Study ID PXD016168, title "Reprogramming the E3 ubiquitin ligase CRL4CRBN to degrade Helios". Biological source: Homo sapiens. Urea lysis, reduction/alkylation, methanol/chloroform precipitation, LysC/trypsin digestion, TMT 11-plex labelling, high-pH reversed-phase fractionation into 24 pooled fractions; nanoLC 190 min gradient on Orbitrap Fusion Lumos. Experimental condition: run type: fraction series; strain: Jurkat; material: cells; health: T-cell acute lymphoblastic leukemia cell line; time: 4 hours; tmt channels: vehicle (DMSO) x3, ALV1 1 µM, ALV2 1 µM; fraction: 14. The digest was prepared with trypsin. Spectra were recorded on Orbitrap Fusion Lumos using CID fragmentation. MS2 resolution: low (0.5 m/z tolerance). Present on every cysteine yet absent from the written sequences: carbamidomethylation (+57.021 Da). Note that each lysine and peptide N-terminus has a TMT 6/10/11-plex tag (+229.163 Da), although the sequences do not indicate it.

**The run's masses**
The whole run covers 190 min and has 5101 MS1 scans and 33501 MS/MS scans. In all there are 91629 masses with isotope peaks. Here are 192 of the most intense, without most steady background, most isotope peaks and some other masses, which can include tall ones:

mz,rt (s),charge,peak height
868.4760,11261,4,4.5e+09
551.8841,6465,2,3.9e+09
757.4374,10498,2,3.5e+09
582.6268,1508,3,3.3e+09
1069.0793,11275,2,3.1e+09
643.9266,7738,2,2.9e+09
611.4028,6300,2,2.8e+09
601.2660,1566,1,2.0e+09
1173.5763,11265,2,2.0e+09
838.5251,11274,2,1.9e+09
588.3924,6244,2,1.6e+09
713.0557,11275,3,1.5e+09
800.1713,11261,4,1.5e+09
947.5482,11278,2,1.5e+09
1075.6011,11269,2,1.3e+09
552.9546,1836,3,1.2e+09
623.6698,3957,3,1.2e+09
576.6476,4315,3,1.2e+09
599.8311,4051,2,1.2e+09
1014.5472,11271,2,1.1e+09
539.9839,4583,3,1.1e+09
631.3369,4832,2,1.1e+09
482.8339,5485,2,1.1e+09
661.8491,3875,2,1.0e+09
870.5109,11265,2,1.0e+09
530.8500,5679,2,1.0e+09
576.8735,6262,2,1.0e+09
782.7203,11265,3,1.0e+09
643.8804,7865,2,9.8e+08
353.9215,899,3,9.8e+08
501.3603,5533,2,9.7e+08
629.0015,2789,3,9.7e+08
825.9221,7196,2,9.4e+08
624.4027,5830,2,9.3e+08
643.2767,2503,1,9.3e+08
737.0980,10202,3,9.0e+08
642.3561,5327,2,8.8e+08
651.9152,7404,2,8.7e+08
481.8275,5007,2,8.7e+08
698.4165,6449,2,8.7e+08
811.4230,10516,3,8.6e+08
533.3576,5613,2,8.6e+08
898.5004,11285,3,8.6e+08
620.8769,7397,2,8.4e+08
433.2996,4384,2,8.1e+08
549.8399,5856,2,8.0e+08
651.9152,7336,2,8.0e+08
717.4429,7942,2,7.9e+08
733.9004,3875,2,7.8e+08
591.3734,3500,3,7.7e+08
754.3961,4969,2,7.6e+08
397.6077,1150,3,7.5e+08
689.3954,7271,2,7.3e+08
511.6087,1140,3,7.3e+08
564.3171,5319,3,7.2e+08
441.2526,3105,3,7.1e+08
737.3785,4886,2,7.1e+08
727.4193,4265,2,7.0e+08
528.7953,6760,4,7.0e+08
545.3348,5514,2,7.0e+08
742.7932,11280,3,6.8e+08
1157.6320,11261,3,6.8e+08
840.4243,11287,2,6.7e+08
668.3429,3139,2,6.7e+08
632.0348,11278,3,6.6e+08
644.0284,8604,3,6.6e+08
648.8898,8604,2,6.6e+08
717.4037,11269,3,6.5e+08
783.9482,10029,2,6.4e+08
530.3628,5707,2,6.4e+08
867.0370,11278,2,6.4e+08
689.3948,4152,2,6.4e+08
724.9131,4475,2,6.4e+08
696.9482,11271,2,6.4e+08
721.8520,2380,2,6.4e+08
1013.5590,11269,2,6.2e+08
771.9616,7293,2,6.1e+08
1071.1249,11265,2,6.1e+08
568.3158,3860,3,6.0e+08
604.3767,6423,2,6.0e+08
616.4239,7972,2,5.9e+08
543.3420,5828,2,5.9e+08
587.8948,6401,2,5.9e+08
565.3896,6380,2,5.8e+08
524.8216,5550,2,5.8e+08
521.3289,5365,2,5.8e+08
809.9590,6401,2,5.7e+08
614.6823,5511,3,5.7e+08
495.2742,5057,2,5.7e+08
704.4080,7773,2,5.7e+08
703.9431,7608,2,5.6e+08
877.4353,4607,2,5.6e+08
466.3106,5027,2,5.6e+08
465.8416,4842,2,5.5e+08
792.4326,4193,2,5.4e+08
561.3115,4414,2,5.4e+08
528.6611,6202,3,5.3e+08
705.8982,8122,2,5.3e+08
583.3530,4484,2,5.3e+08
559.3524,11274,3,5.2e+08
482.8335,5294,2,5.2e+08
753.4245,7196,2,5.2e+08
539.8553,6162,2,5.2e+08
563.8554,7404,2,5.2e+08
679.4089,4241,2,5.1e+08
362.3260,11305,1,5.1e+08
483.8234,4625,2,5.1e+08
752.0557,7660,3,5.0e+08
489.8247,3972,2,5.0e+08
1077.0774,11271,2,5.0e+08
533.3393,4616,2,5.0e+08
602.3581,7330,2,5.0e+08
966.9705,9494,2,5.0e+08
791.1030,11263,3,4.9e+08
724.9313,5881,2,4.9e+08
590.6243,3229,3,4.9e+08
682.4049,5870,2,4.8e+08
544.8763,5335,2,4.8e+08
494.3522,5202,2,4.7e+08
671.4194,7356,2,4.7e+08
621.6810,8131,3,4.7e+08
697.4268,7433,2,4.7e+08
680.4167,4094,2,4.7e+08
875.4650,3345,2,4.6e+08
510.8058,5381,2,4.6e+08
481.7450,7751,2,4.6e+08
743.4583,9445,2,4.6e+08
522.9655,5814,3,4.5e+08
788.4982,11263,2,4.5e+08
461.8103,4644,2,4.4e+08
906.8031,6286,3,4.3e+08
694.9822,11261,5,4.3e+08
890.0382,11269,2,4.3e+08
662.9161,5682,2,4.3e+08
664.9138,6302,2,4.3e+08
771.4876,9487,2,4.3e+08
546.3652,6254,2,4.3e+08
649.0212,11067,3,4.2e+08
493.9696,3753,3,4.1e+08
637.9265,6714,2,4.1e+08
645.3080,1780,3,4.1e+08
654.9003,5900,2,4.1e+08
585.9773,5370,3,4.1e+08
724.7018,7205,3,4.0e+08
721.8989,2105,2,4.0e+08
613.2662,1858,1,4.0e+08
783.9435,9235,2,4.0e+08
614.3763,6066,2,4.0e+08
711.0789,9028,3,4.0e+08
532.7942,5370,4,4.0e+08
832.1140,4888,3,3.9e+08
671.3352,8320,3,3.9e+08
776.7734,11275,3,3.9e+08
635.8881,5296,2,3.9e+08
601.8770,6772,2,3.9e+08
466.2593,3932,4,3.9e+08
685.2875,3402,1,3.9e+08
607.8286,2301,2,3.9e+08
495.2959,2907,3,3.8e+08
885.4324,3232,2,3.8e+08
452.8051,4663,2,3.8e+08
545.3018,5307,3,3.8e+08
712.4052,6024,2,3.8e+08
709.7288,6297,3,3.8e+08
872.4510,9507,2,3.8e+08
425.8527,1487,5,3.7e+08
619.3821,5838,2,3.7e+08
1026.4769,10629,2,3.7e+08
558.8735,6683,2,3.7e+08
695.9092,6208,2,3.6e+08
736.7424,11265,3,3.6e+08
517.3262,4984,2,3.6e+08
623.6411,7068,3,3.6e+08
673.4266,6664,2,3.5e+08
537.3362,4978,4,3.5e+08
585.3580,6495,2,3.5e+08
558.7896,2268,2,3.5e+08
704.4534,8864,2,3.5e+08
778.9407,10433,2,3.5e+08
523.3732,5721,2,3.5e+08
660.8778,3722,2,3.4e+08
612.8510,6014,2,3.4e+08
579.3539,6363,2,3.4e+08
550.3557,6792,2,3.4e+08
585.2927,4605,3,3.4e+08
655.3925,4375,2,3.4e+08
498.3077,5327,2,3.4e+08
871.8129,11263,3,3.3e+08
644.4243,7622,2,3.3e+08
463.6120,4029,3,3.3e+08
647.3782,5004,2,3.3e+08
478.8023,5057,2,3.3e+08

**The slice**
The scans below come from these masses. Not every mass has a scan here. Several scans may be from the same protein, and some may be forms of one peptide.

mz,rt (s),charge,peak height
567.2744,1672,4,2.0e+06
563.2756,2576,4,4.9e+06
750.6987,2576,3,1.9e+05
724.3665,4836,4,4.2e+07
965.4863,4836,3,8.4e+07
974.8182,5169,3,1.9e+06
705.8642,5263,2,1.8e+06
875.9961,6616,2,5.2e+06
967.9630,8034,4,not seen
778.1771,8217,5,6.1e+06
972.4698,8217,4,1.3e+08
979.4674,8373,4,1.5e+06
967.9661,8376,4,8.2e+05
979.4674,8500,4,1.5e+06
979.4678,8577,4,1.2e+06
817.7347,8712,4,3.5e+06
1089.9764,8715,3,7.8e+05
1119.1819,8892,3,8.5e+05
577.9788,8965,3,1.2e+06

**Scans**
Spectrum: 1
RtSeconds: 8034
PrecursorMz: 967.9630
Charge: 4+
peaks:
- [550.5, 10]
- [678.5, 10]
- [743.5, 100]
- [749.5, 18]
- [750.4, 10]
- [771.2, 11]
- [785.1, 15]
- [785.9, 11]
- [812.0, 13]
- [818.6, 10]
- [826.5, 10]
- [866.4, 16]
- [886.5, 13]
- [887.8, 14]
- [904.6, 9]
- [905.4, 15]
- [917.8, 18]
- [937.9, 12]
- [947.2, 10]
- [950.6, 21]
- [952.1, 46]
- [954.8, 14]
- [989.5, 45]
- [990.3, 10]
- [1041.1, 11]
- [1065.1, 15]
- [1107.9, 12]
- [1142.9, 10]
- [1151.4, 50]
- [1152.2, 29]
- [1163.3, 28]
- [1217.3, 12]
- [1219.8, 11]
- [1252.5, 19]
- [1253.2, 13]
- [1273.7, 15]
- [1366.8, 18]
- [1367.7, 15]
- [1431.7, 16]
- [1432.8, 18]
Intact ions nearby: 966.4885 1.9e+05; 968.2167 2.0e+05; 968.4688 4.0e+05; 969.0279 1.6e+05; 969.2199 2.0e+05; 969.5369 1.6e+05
Candidate sequences:
1) LAEEEDLFD[Dehydrated]SAHPEEGDLDLASESTAHAQSSK - 15%
2) LAEEED[Dehydrated]LFDSAHPEEGDLDLASESTAHAQSSK - 10%
3) other - 75%
The fragments leave the site open.
Protein: Scaffold attachment factor B1 (SAFB, Q15424) (or a close relative), if the peptide is right
Peak labels under the best match: y3 = 550.5 | y4 = 678.5 | y5 = 749.5 | y6 = 886.5 | y12 = 1432.8 | y20++ = 1151.4 | y21++ = 1219.8 | y23+++ = 866.4 | b9 = 1273.7 | b11 = 1431.7 | b12++ = 785.1 | b27+++ = 1041.1 | y5 isotope = 750.4

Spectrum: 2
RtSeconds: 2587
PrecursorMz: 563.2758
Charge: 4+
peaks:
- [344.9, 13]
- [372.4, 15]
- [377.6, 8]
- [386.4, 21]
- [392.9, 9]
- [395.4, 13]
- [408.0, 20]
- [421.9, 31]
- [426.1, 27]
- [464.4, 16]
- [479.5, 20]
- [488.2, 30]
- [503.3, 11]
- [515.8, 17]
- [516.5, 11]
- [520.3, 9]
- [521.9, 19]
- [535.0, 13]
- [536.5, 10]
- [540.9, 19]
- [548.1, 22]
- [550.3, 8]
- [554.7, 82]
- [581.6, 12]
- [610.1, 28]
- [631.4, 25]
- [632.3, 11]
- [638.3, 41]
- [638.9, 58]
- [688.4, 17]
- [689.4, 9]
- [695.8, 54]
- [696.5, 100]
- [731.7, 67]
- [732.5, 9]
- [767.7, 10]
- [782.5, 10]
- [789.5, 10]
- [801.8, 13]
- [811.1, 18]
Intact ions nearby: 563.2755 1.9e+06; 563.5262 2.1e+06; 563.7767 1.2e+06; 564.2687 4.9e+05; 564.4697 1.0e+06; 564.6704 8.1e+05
Candidate sequences:
1) SWQGTADGGMMDRDHK - 99%
Protein: Scaffold attachment factor B1 (SAFB, Q15424)
Peak labels: y4++ = 392.9 | y9++ = 638.3 | y10++ = 695.8 | y11++ = 731.7 | b2 = 503.3 | b3 = 631.4 | b4 = 688.4 | b5 = 789.5 | y11+++ or b7++ = 488.2 | b3 isotope = 632.3 | b4 isotope = 689.4

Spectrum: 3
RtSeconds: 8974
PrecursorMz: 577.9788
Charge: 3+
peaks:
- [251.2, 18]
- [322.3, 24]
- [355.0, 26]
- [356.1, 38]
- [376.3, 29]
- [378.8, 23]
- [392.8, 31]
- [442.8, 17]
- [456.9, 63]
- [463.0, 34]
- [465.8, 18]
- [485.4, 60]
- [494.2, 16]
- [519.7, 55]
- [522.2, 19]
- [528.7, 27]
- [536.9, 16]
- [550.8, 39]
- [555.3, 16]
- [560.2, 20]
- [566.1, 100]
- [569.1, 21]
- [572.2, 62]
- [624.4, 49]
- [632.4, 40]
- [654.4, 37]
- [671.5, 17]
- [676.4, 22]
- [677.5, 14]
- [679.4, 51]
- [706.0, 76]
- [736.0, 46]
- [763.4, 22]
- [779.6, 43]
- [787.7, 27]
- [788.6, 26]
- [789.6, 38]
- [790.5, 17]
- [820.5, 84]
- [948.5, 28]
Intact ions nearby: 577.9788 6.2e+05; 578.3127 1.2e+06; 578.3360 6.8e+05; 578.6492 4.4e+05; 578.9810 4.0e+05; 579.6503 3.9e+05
Candidate sequences:
1) RDAVLQGMFYFR - 99%
Protein: Glutamate--cysteine ligase catalytic subunit (GCLC, P48506)
Peak labels: y2 = 322.3 | y4 = 632.4 | y5 = 763.4 | y6 = 820.5 | y7 = 948.5 | b2++ = 251.2 | b4 = 671.5 | b5++ = 392.8 | b6++ = 456.9 | b8++ = 550.8 | b9++ = 624.4 | b10++ = 706.0 | b11++ = 779.6 | y3 or b7++ = 485.4 | parent-H2O+++ = 572.2

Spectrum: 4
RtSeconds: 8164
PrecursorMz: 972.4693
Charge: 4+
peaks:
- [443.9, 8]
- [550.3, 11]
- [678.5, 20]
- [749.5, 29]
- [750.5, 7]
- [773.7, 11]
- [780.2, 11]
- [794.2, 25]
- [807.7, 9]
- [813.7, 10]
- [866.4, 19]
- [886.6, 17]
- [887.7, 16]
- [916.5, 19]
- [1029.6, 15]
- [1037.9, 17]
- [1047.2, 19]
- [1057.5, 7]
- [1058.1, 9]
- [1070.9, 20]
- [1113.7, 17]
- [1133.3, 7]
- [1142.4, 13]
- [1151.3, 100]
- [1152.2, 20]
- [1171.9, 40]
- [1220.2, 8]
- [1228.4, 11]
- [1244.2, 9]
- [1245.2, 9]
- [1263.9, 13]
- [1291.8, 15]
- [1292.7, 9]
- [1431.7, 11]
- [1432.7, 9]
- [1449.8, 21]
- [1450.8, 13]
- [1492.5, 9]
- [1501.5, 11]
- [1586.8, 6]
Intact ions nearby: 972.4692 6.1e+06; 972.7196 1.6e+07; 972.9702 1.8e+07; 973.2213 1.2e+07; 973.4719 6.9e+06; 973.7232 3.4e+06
Candidate sequences:
1) LAEEEDLFDSAHPEEGDLDLASESTAHAQSSK - 99%
Protein: Scaffold attachment factor B1 (SAFB, Q15424) (or a close relative)
Peak labels: y3 = 550.3 | y4 = 678.5 | y5 = 749.5 | y6 = 886.6 | y6++ = 443.9 | y13++ = 773.7 | y18++ = 1037.9 | y20++ = 1151.3 | y21+++ = 813.7 | y23+++ = 866.4 | b6 = 916.5 | b7 = 1029.6 | b9 = 1291.8 | b11 = 1449.8 | b12 = 1586.8 | b12++ = 794.2 | b17++ = 1057.5 | b19++ = 1171.9 | b20++ = 1228.4 | b21++ = 1263.9 | b26++ = 1501.5 | b27+++ = 1047.2 | b28+++ = 1070.9 | b11-H2O = 1431.7 | b26-H2O++ = 1492.5 | b30+++ or y20-H2O++ = 1142.4 | y5 isotope = 750.5 | b9 isotope = 1292.7 | b11 isotope = 1450.8

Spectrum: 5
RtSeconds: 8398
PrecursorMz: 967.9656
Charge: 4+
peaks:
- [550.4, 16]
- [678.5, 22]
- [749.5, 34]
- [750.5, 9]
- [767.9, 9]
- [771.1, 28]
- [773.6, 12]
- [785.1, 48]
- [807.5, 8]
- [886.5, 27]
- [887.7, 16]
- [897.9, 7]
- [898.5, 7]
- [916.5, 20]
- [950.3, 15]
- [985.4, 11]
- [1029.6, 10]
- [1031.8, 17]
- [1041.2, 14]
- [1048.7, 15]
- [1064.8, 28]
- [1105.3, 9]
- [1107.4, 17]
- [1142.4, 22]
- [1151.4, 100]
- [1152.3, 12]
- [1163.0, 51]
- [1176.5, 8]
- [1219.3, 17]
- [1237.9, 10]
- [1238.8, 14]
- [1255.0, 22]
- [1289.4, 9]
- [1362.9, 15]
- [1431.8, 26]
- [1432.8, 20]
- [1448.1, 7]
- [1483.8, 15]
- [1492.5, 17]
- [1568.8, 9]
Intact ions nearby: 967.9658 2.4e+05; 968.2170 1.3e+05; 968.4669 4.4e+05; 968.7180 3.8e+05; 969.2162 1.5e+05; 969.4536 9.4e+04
Against scan 4, the neutral mass is about 18.01 Da lighter. Shared peaks include that scan's b6, b7, y3, y4, y5, y6 and y20++. Moved by the same mass, divided by the ion's charge: that scan's b11 to 1431.8, b12 to 1568.8, b12++ to 785.1, b17++ to 1048.7, b19++ to 1163.0.
Candidate sequences:
1) LAEEEDLFDS[Dehydrated]AHPEEGDLDLASESTAHAQSSK - 50%
2) LAEEEDLFD[Dehydrated]SAHPEEGDLDLASESTAHAQSSK - 30%
3) other - 20%
The fragments leave the site open.
Protein: Scaffold attachment factor B1 (SAFB, Q15424) (or a close relative)
Peak labels under the best match: y3 = 550.4 | y4 = 678.5 | y5 = 749.5 | y6 = 886.5 | y20++ = 1151.4 | y20+++ = 767.9 | y26+++ = 985.4 | b6 = 916.5 | b7 = 1029.6 | b11 = 1431.8 | b12 = 1568.8 | b12++ = 785.1 | b14++ = 897.9 | b17++ = 1048.7 | b18++ = 1105.3 | b19++ = 1163.0 | b20++ = 1219.3 | b23++ = 1362.9 | b26++ = 1492.5 | b27+++ = 1041.2 | b28+++ = 1064.8 | b29+++ = 1107.4 | y20-H2O++ = 1142.4 | y21-H2O+++ = 807.5 | y13++ or a5 = 773.6 | y31+++ or b8 = 1176.5 | b21++ or y22++ = 1255.0 | b22-H2O++ or y23++ = 1289.4 | y5 isotope = 750.5 | y6 isotope = 887.7

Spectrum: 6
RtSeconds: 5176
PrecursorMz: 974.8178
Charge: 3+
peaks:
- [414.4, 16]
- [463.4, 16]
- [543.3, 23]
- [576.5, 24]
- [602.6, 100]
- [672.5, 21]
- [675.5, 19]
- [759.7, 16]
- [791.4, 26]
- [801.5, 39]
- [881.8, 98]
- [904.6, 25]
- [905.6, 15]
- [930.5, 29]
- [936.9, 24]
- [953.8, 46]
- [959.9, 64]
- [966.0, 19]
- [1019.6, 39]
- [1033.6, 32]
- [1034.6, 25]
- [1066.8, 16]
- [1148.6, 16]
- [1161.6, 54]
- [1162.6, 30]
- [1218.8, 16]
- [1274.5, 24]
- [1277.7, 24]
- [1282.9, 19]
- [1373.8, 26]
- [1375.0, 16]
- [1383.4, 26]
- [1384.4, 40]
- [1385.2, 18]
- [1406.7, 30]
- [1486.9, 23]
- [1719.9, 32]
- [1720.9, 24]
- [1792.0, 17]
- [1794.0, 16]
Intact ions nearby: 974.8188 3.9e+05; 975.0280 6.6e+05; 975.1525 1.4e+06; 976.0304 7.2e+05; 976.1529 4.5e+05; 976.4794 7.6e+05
Candidate sequences:
1) EESSELEQPFAQDTS[Formyl]SVGPDRK - 15%
2) EESSELEQPFAQDTSS[Formyl]VGPDRK - 15%
3) EESSELEQPFAQDT[Formyl]SSVGPDRK - 10%
4) other - 60%
The fragments leave the site open.
Protein: Scaffold attachment factor B1 (SAFB, Q15424) (or a close relative), if the peptide is right
Peak labels under the best match: y5 = 801.5 | y9++ = 602.6 | y12++ = 759.7 | y14++ = 881.8 | y17++ = 1066.8 | y21++ = 1282.9 | b5 = 791.4 | b6 = 904.6 | b7 = 1033.6 | b8 = 1161.6 | b13 = 1719.9 | b21++ or y21-NH3++ = 1274.5 | b6 isotope = 905.6 | b7 isotope = 1034.6 | b8 isotope = 1162.6 | b13 isotope = 1720.9

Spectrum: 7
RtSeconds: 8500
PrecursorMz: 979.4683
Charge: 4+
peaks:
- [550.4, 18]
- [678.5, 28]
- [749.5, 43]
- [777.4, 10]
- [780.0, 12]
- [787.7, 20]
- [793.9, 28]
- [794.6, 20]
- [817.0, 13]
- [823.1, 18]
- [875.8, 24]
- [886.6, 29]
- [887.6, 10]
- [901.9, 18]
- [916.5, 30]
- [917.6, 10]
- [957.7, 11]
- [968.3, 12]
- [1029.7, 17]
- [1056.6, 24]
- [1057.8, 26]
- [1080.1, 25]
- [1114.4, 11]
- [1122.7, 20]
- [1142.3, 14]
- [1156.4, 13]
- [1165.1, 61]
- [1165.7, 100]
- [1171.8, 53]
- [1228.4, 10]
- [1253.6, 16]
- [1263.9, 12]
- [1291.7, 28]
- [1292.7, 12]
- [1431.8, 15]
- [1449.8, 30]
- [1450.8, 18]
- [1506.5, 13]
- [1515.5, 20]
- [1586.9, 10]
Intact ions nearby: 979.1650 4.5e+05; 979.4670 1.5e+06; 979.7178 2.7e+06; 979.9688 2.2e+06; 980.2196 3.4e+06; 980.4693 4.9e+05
Candidate sequences:
1) LAEEEDLFDSAHPEEGDLDLASES[Formyl]TAHAQSSK - 15%
2) LAEEEDLFDSAHPEEGDLDLAS[Formyl]ESTAHAQSSK - 15%
3) LAEEEDLFDSAHPEEGDLDLASEST[Formyl]AHAQSSK - 10%
4) other - 60%
The fragments leave the site open.
Protein: Scaffold attachment factor B1 (SAFB, Q15424) (or a close relative), if the peptide is right
Peak labels under the best match: y3 = 550.4 | y4 = 678.5 | y5 = 749.5 | y6 = 886.6 | y7 = 957.7 | y13++ = 787.7 | y20++ = 1165.1 | y20+++ = 777.4 | y21+++ = 823.1 | y23+++ = 875.8 | b6 = 916.5 | b7 = 1029.7 | b9 = 1291.7 | b11 = 1449.8 | b12 = 1586.9 | b12++ = 793.9 | b17++ = 1057.8 | b18++ = 1114.4 | b19++ = 1171.8 | b20++ = 1228.4 | b21++ = 1263.9 | b26++ = 1515.5 | b27+++ = 1056.6 | b28+++ = 1080.1 | b29+++ = 1122.7 | b11-H2O = 1431.8 | b26-H2O++ = 1506.5 | y6 isotope = 887.6 | b6 isotope = 917.6 | b9 isotope = 1292.7 | b11 isotope = 1450.8

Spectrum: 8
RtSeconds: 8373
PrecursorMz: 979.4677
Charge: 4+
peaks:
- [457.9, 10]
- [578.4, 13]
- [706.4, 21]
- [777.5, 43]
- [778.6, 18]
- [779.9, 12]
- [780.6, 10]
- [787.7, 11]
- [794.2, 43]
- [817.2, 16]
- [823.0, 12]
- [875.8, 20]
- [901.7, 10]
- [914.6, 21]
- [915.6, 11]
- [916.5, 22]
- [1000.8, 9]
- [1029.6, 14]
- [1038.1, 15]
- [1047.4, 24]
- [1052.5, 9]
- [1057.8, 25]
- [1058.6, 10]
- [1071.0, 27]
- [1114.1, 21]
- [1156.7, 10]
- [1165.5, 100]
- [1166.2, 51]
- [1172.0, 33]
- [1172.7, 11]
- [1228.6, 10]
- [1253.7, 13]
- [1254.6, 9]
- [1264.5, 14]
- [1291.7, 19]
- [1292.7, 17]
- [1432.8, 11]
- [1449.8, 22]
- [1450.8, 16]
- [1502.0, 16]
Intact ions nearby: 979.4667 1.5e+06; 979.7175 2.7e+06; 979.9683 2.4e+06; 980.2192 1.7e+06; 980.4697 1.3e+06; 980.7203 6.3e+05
Candidate sequences:
1) LAEEEDLFDSAHPEEGDLDLASESTAHAQS[Formyl]SK - 20%
2) LAEEEDLFDSAHPEEGDLDLASESTAHAQSS[Formyl]K - 20%
3) other - 60%
The fragments leave the site open.
Protein: Scaffold attachment factor B1 (SAFB, Q15424) (or a close relative), if the peptide is right
Peak labels under the best match: y3 = 578.4 | y4 = 706.4 | y5 = 777.5 | y6 = 914.6 | y6++ = 457.9 | y13++ = 787.7 | y15++ = 901.7 | y18++ = 1052.5 | y20++ = 1165.5 | y21+++ = 823.0 | y23+++ = 875.8 | y26+++ = 1000.8 | b6 = 916.5 | b7 = 1029.6 | b9 = 1291.7 | b11 = 1449.8 | b12++ = 794.2 | b17++ = 1057.8 | b18++ = 1114.1 | b19++ = 1172.0 | b20++ = 1228.6 | y5 isotope = 778.6 | y6 isotope = 915.6 | b9 isotope = 1292.7 | b11 isotope = 1450.8

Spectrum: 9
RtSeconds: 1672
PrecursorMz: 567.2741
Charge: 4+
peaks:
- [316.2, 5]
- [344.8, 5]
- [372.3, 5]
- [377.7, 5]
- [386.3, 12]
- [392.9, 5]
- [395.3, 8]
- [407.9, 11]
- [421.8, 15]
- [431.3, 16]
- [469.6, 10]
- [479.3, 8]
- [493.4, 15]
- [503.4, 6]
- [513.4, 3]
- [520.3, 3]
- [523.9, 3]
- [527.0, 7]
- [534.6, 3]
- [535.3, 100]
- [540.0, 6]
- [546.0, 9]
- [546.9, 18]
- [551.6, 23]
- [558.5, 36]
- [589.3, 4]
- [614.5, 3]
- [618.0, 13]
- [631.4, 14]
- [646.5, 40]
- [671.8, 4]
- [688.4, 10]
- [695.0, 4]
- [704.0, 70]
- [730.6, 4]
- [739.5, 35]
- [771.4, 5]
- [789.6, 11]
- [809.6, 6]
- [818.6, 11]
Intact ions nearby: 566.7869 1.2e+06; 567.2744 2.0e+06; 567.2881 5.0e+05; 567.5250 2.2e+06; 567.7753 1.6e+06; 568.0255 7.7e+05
Compared with scan 2, this peptide measures about 15.99 Da heavier. Recurring here: that scan's b2, b3, b4 and y4++. Shifted by that mass, divided by the ion's charge: that scan's y9++ to 646.5, y10++ to 704.0, y11++ to 739.5.
Candidate sequences:
1) SWQGTADGGMM[Oxidation]DRDHK - 80%
2) SWQGTADGGM[Oxidation]MDRDHK - 20%
The fragments leave the site open.
Protein: Scaffold attachment factor B1 (SAFB, Q15424)
Peak labels under the best match: y2 = 513.4 | y4++ = 392.9 | y6++ = 523.9 | y8++ = 618.0 | y9++ = 646.5 | y10++ = 704.0 | y10+++ = 469.6 | y11++ = 739.5 | y11+++ = 493.4 | y13++ = 818.6 | b2 = 503.4 | b3 = 631.4 | b4 = 688.4 | b5-H2O = 771.4 | b5 or y12++ = 789.6

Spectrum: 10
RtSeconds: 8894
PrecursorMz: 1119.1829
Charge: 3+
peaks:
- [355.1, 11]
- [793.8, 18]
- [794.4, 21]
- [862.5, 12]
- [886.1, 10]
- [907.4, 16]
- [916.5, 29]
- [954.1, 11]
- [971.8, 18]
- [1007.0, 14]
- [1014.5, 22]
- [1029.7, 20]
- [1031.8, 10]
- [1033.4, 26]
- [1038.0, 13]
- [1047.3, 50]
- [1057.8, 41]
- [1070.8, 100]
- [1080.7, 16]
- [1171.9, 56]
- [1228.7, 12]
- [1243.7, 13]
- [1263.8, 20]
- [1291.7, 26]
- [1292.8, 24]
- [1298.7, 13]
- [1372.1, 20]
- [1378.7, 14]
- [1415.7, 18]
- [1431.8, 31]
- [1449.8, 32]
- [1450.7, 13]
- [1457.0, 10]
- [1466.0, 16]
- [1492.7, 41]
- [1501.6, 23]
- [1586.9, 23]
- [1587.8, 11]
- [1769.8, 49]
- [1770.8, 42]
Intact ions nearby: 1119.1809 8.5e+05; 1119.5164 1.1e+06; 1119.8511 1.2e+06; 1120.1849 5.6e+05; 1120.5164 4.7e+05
Compared with scan 4, this peptide measures about 531.32 Da lighter. The peaks in common include scan 4's b11, b12, b12++, b17++, b19++, b21++, b26++ and b28+++. Shifted by that mass: that scan's y6 to 355.1 (y3 here).
Candidate sequences:
1) LAEEEDLFDSAHPEEGDLDLASESTAHAQ - 99%
Protein: Scaffold attachment factor B1 (SAFB, Q15424) (or a close relative)
Peak labels: y3 = 355.1 | y10 = 1014.5 | y17 = 1769.8 | y18++ = 954.1 | y20++ = 1033.4 | b6 = 916.5 | b7 = 1029.7 | b9 = 1291.7 | b10 = 1378.7 | b11 = 1449.8 | b12 = 1586.9 | b12++ = 793.8 | b14++ = 907.4 | b15++ = 971.8 | b17++ = 1057.8 | b19++ = 1171.9 | b21++ = 1263.8 | b23++ = 1372.1 | b25++ = 1466.0 | b26++ = 1501.6 | b28+++ = 1070.8 | b11-H2O = 1431.8 | b25-H2O++ = 1457.0 | b9 isotope = 1292.8 | b11 isotope = 1450.7 | b12 isotope = 1587.8 | y17 isotope = 1770.8

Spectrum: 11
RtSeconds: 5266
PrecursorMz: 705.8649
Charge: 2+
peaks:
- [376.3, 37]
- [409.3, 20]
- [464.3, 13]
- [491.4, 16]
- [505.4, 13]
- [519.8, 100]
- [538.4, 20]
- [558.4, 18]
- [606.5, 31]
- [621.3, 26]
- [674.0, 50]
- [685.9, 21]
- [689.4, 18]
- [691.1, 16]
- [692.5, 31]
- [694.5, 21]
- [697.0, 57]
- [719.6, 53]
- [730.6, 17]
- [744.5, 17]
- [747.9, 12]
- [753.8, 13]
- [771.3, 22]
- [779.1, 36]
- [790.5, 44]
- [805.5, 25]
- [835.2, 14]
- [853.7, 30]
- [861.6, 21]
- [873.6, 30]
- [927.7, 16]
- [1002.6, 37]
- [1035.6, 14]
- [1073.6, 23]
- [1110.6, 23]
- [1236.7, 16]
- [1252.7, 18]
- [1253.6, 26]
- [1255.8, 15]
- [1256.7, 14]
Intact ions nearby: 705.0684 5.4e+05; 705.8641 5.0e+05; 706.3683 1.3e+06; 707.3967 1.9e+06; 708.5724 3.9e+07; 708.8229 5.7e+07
Candidate sequences:
1) ASGLWEEAYR - 99%
Protein: Intraflagellar transport protein 172 homolog (IFT172, Q9UG01)
Peak labels: y3 = 409.3 | y4 = 538.4 | y9 = 1110.6 | b4 = 558.4 | b5 = 744.5 | b6 = 873.6 | b7 = 1002.6 | b8 = 1073.6 | b9 = 1236.7 | parent-H2O++ = 697.0

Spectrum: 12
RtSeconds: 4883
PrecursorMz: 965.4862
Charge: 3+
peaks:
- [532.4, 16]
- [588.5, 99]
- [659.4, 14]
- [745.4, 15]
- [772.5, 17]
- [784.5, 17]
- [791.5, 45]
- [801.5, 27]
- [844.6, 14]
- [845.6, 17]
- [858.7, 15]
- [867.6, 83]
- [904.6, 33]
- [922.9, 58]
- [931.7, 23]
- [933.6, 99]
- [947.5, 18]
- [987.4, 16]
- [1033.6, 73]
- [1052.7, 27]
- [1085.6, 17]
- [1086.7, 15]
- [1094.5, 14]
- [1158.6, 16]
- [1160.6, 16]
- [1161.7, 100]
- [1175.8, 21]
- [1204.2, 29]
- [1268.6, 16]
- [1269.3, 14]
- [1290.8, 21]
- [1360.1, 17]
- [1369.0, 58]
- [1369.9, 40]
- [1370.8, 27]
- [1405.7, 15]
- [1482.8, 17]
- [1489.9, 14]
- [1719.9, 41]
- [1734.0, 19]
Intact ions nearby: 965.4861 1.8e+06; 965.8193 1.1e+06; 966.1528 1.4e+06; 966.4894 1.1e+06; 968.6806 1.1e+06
Candidate sequences:
1) EESSELEQPFAQDTSSVGPDRK - 99%
Protein: Scaffold attachment factor B1 (SAFB, Q15424) (or a close relative)
Peak labels: y2 = 532.4 | y5 = 801.5 | y9 = 1175.8 | y9++ = 588.5 | y10 = 1290.8 | y12 = 1489.9 | y14 = 1734.0 | y14++ = 867.6 | y15++ = 931.7 | y17++ = 1052.7 | y19++ = 1160.6 | y20++ = 1204.2 | y21++ = 1268.6 | b5 = 791.5 | b6 = 904.6 | b7 = 1033.6 | b8 = 1161.7 | b10 = 1405.7 | b13 = 1719.9 | y5-NH3 = 784.5 | y14-H2O++ = 858.7 | y12++ or y18+++ = 745.4

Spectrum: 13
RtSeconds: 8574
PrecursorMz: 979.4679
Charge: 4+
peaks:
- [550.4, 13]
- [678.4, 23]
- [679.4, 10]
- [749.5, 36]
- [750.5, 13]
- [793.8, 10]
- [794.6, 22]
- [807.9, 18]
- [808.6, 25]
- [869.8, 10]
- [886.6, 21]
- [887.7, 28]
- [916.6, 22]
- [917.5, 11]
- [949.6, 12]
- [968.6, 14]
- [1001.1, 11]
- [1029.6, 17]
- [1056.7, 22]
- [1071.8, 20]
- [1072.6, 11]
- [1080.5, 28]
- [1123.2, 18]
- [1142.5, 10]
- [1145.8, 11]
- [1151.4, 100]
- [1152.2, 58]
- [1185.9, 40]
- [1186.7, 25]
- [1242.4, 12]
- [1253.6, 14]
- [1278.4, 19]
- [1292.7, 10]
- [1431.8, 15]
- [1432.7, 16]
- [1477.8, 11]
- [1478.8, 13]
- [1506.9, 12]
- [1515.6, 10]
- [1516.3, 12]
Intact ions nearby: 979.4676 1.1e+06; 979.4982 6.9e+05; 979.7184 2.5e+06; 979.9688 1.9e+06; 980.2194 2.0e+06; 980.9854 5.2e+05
Candidate sequences:
1) LAEEEDLFDS[Formyl]AHPEEGDLDLASESTAHAQSSK - 35%
2) other - 65%
Protein: Scaffold attachment factor B1 (SAFB, Q15424) (or a close relative), if the peptide is right
Peak labels: y3 = 550.4 | y4 = 678.4 | y5 = 749.5 | y6 = 886.6 | y12 = 1432.7 | y15++ = 887.7 | y20++ = 1151.4 | b6 = 916.6 | b7 = 1029.6 | b11 = 1477.8 | b17++ = 1071.8 | b19++ = 1185.9 | b20++ = 1242.4 | b26++ = 1515.6 | y4 isotope = 679.4 | y5 isotope = 750.5 | b6 isotope = 917.5

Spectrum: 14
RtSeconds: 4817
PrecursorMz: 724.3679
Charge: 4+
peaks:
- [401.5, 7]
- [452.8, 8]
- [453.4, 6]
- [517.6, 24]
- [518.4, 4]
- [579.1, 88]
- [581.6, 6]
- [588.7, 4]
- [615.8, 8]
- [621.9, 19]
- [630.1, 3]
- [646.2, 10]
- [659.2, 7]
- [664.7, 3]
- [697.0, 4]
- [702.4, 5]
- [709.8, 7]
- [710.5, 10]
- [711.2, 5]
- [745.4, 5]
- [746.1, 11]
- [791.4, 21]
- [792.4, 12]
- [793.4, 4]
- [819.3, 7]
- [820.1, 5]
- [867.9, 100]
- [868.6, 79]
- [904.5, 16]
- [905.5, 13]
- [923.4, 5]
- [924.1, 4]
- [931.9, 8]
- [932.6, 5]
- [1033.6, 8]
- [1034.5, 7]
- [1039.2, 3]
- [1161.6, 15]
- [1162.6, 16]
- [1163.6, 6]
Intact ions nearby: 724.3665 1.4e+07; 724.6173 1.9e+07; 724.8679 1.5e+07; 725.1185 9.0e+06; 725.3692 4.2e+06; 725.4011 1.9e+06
The same neutral mass as scan 12, at another charge. Shared peaks include scan 12's b5, b6, b7, b8 and y14++.
Candidate sequences:
1) EESSELEQPFAQDTSSVGPDRK - 90%
Protein: Scaffold attachment factor B1 (SAFB, Q15424) (or a close relative)
Peak labels: y5++ = 401.5 | y10++ = 646.2 | y11++ = 709.8 | y13++ = 819.3 | y14++ = 867.9 | y14+++ = 579.1 | b5 = 791.4 | b6 = 904.5 | b7 = 1033.6 | b7++ = 517.6 | b8 = 1161.6 | b5 isotope = 792.4

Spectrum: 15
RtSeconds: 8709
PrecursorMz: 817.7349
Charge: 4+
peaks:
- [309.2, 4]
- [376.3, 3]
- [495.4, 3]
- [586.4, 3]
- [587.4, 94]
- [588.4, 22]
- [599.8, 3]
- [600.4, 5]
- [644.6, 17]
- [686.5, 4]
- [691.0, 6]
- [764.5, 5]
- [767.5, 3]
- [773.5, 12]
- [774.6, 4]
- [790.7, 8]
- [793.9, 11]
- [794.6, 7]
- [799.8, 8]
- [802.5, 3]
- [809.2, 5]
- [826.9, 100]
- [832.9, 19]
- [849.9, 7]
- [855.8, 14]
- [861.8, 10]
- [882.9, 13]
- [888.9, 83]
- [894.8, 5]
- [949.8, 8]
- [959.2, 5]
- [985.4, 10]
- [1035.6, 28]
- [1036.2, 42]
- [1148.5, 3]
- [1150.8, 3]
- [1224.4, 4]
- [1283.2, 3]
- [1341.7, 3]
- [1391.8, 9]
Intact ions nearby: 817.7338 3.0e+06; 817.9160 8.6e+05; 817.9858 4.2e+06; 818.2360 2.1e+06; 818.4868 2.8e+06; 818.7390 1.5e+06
Candidate sequences:
1) LSVGAVSSKPTTPTIATPQTVSVPNK - 90%
Protein: Transcription initiation factor TFIID subunit 9B (TAF9B, Q9HBM6)
Peak labels: y1 = 376.3 | y3 = 587.4 | y4 = 686.5 | y5 = 773.5 | y9++ = 599.8 | b4 = 586.4 | b9++ = 644.6 | b12++ = 793.9 | b15++ = 949.8 | b16++ = 985.4 | b17++ = 1035.6 | b19++ = 1148.5 | y15-H2O++ = 882.9 | y22-H2O+++ = 888.9 | y3 isotope = 588.4 | y5 isotope = 774.6

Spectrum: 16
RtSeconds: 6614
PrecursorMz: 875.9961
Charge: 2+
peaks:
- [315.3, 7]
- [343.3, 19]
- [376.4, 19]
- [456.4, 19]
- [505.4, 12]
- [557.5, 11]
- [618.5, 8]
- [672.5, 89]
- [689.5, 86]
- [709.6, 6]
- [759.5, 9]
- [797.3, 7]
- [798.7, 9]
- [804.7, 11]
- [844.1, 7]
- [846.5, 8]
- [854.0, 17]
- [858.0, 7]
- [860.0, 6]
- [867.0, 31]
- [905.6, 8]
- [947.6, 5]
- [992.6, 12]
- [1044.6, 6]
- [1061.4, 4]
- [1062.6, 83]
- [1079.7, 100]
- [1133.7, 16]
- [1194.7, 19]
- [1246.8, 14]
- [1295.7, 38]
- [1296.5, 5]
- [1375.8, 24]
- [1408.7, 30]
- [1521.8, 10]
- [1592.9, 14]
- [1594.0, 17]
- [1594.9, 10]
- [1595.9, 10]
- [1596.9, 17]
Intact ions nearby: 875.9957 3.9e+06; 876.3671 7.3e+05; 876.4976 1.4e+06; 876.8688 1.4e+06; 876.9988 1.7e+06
Candidate sequences:
1) LLTDSSTDALEK - 99%
Protein: Probable helicase senataxin (SETX, Q7Z333)
Peak labels: y1 = 376.4 | y2 = 505.4 | y3 = 618.5 | y4 = 689.5 | y5 = 804.7 | y6 = 905.6 | y7 = 992.6 | y8 = 1079.7 | y9 = 1194.7 | y10 = 1295.7 | y11 = 1408.7 | b1 = 343.3 | b2 = 456.4 | b3 = 557.5 | b4 = 672.5 | b5 = 759.5 | b6 = 846.5 | b7 = 947.6 | b8 = 1062.6 | b9 = 1133.7 | b10 = 1246.8 | b11 = 1375.8 | b8-H2O = 1044.6 | a1 = 315.3 | parent-H2O++ = 867.0 | y10 isotope = 1296.5

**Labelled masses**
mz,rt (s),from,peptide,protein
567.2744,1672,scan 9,SWQGTADGGMM[Oxidation]DRDHK (site uncertain),SAFB
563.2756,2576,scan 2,SWQGTADGGMMDRDHK,SAFB
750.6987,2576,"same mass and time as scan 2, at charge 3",SWQGTADGGMMDRDHK,SAFB
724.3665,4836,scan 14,EESSELEQPFAQDTSSVGPDRK,SAFB (or a close relative)
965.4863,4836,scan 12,EESSELEQPFAQDTSSVGPDRK,SAFB (or a close relative)
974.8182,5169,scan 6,EESSELEQPFAQDTS[Formyl]SVGPDRK (only a guess),"SAFB (or a close relative), if the peptide is right"
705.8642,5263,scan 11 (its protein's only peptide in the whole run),ASGLWEEAYR,IFT172 (rests on one peptide)
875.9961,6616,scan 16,LLTDSSTDALEK,SETX
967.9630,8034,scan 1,LAEEEDLFD[Dehydrated]SAHPEEGDLDLASESTAHAQSSK (only a guess),"SAFB (or a close relative), if the peptide is right"
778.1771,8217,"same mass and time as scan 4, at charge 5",LAEEEDLFDSAHPEEGDLDLASESTAHAQSSK,SAFB (or a close relative)
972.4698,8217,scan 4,LAEEEDLFDSAHPEEGDLDLASESTAHAQSSK,SAFB (or a close relative)
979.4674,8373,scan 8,LAEEEDLFDSAHPEEGDLDLASESTAHAQS[Formyl]SK (only a guess),"SAFB (or a close relative), if the peptide is right"
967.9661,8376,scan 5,LAEEEDLFDS[Dehydrated]AHPEEGDLDLASESTAHAQSSK (site uncertain),SAFB (or a close relative)
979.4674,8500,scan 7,LAEEEDLFDSAHPEEGDLDLASES[Formyl]TAHAQSSK (only a guess),"SAFB (or a close relative), if the peptide is right"
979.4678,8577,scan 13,LAEEEDLFDS[Formyl]AHPEEGDLDLASESTAHAQSSK (only a guess),"SAFB (or a close relative), if the peptide is right"
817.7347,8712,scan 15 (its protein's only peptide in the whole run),LSVGAVSSKPTTPTIATPQTVSVPNK,TAF9B (rests on one peptide)
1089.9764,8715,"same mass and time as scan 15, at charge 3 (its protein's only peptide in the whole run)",LSVGAVSSKPTTPTIATPQTVSVPNK,TAF9B (rests on one peptide)
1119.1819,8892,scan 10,LAEEEDLFDSAHPEEGDLDLASESTAHAQ,SAFB (or a close relative)
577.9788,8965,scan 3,RDAVLQGMFYFR,GCLC

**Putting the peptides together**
- Scans 2, 4, 5, 9, 10, 12 and 14: 4 peptides of Scaffold attachment factor B1 (SAFB, Q15424). These scans cover residues 232-285 and 832-847 of its 915 residues. 3 of the peptides could also come from a close relative. Scans 1, 6, 7, 8 and 13 may belong here too.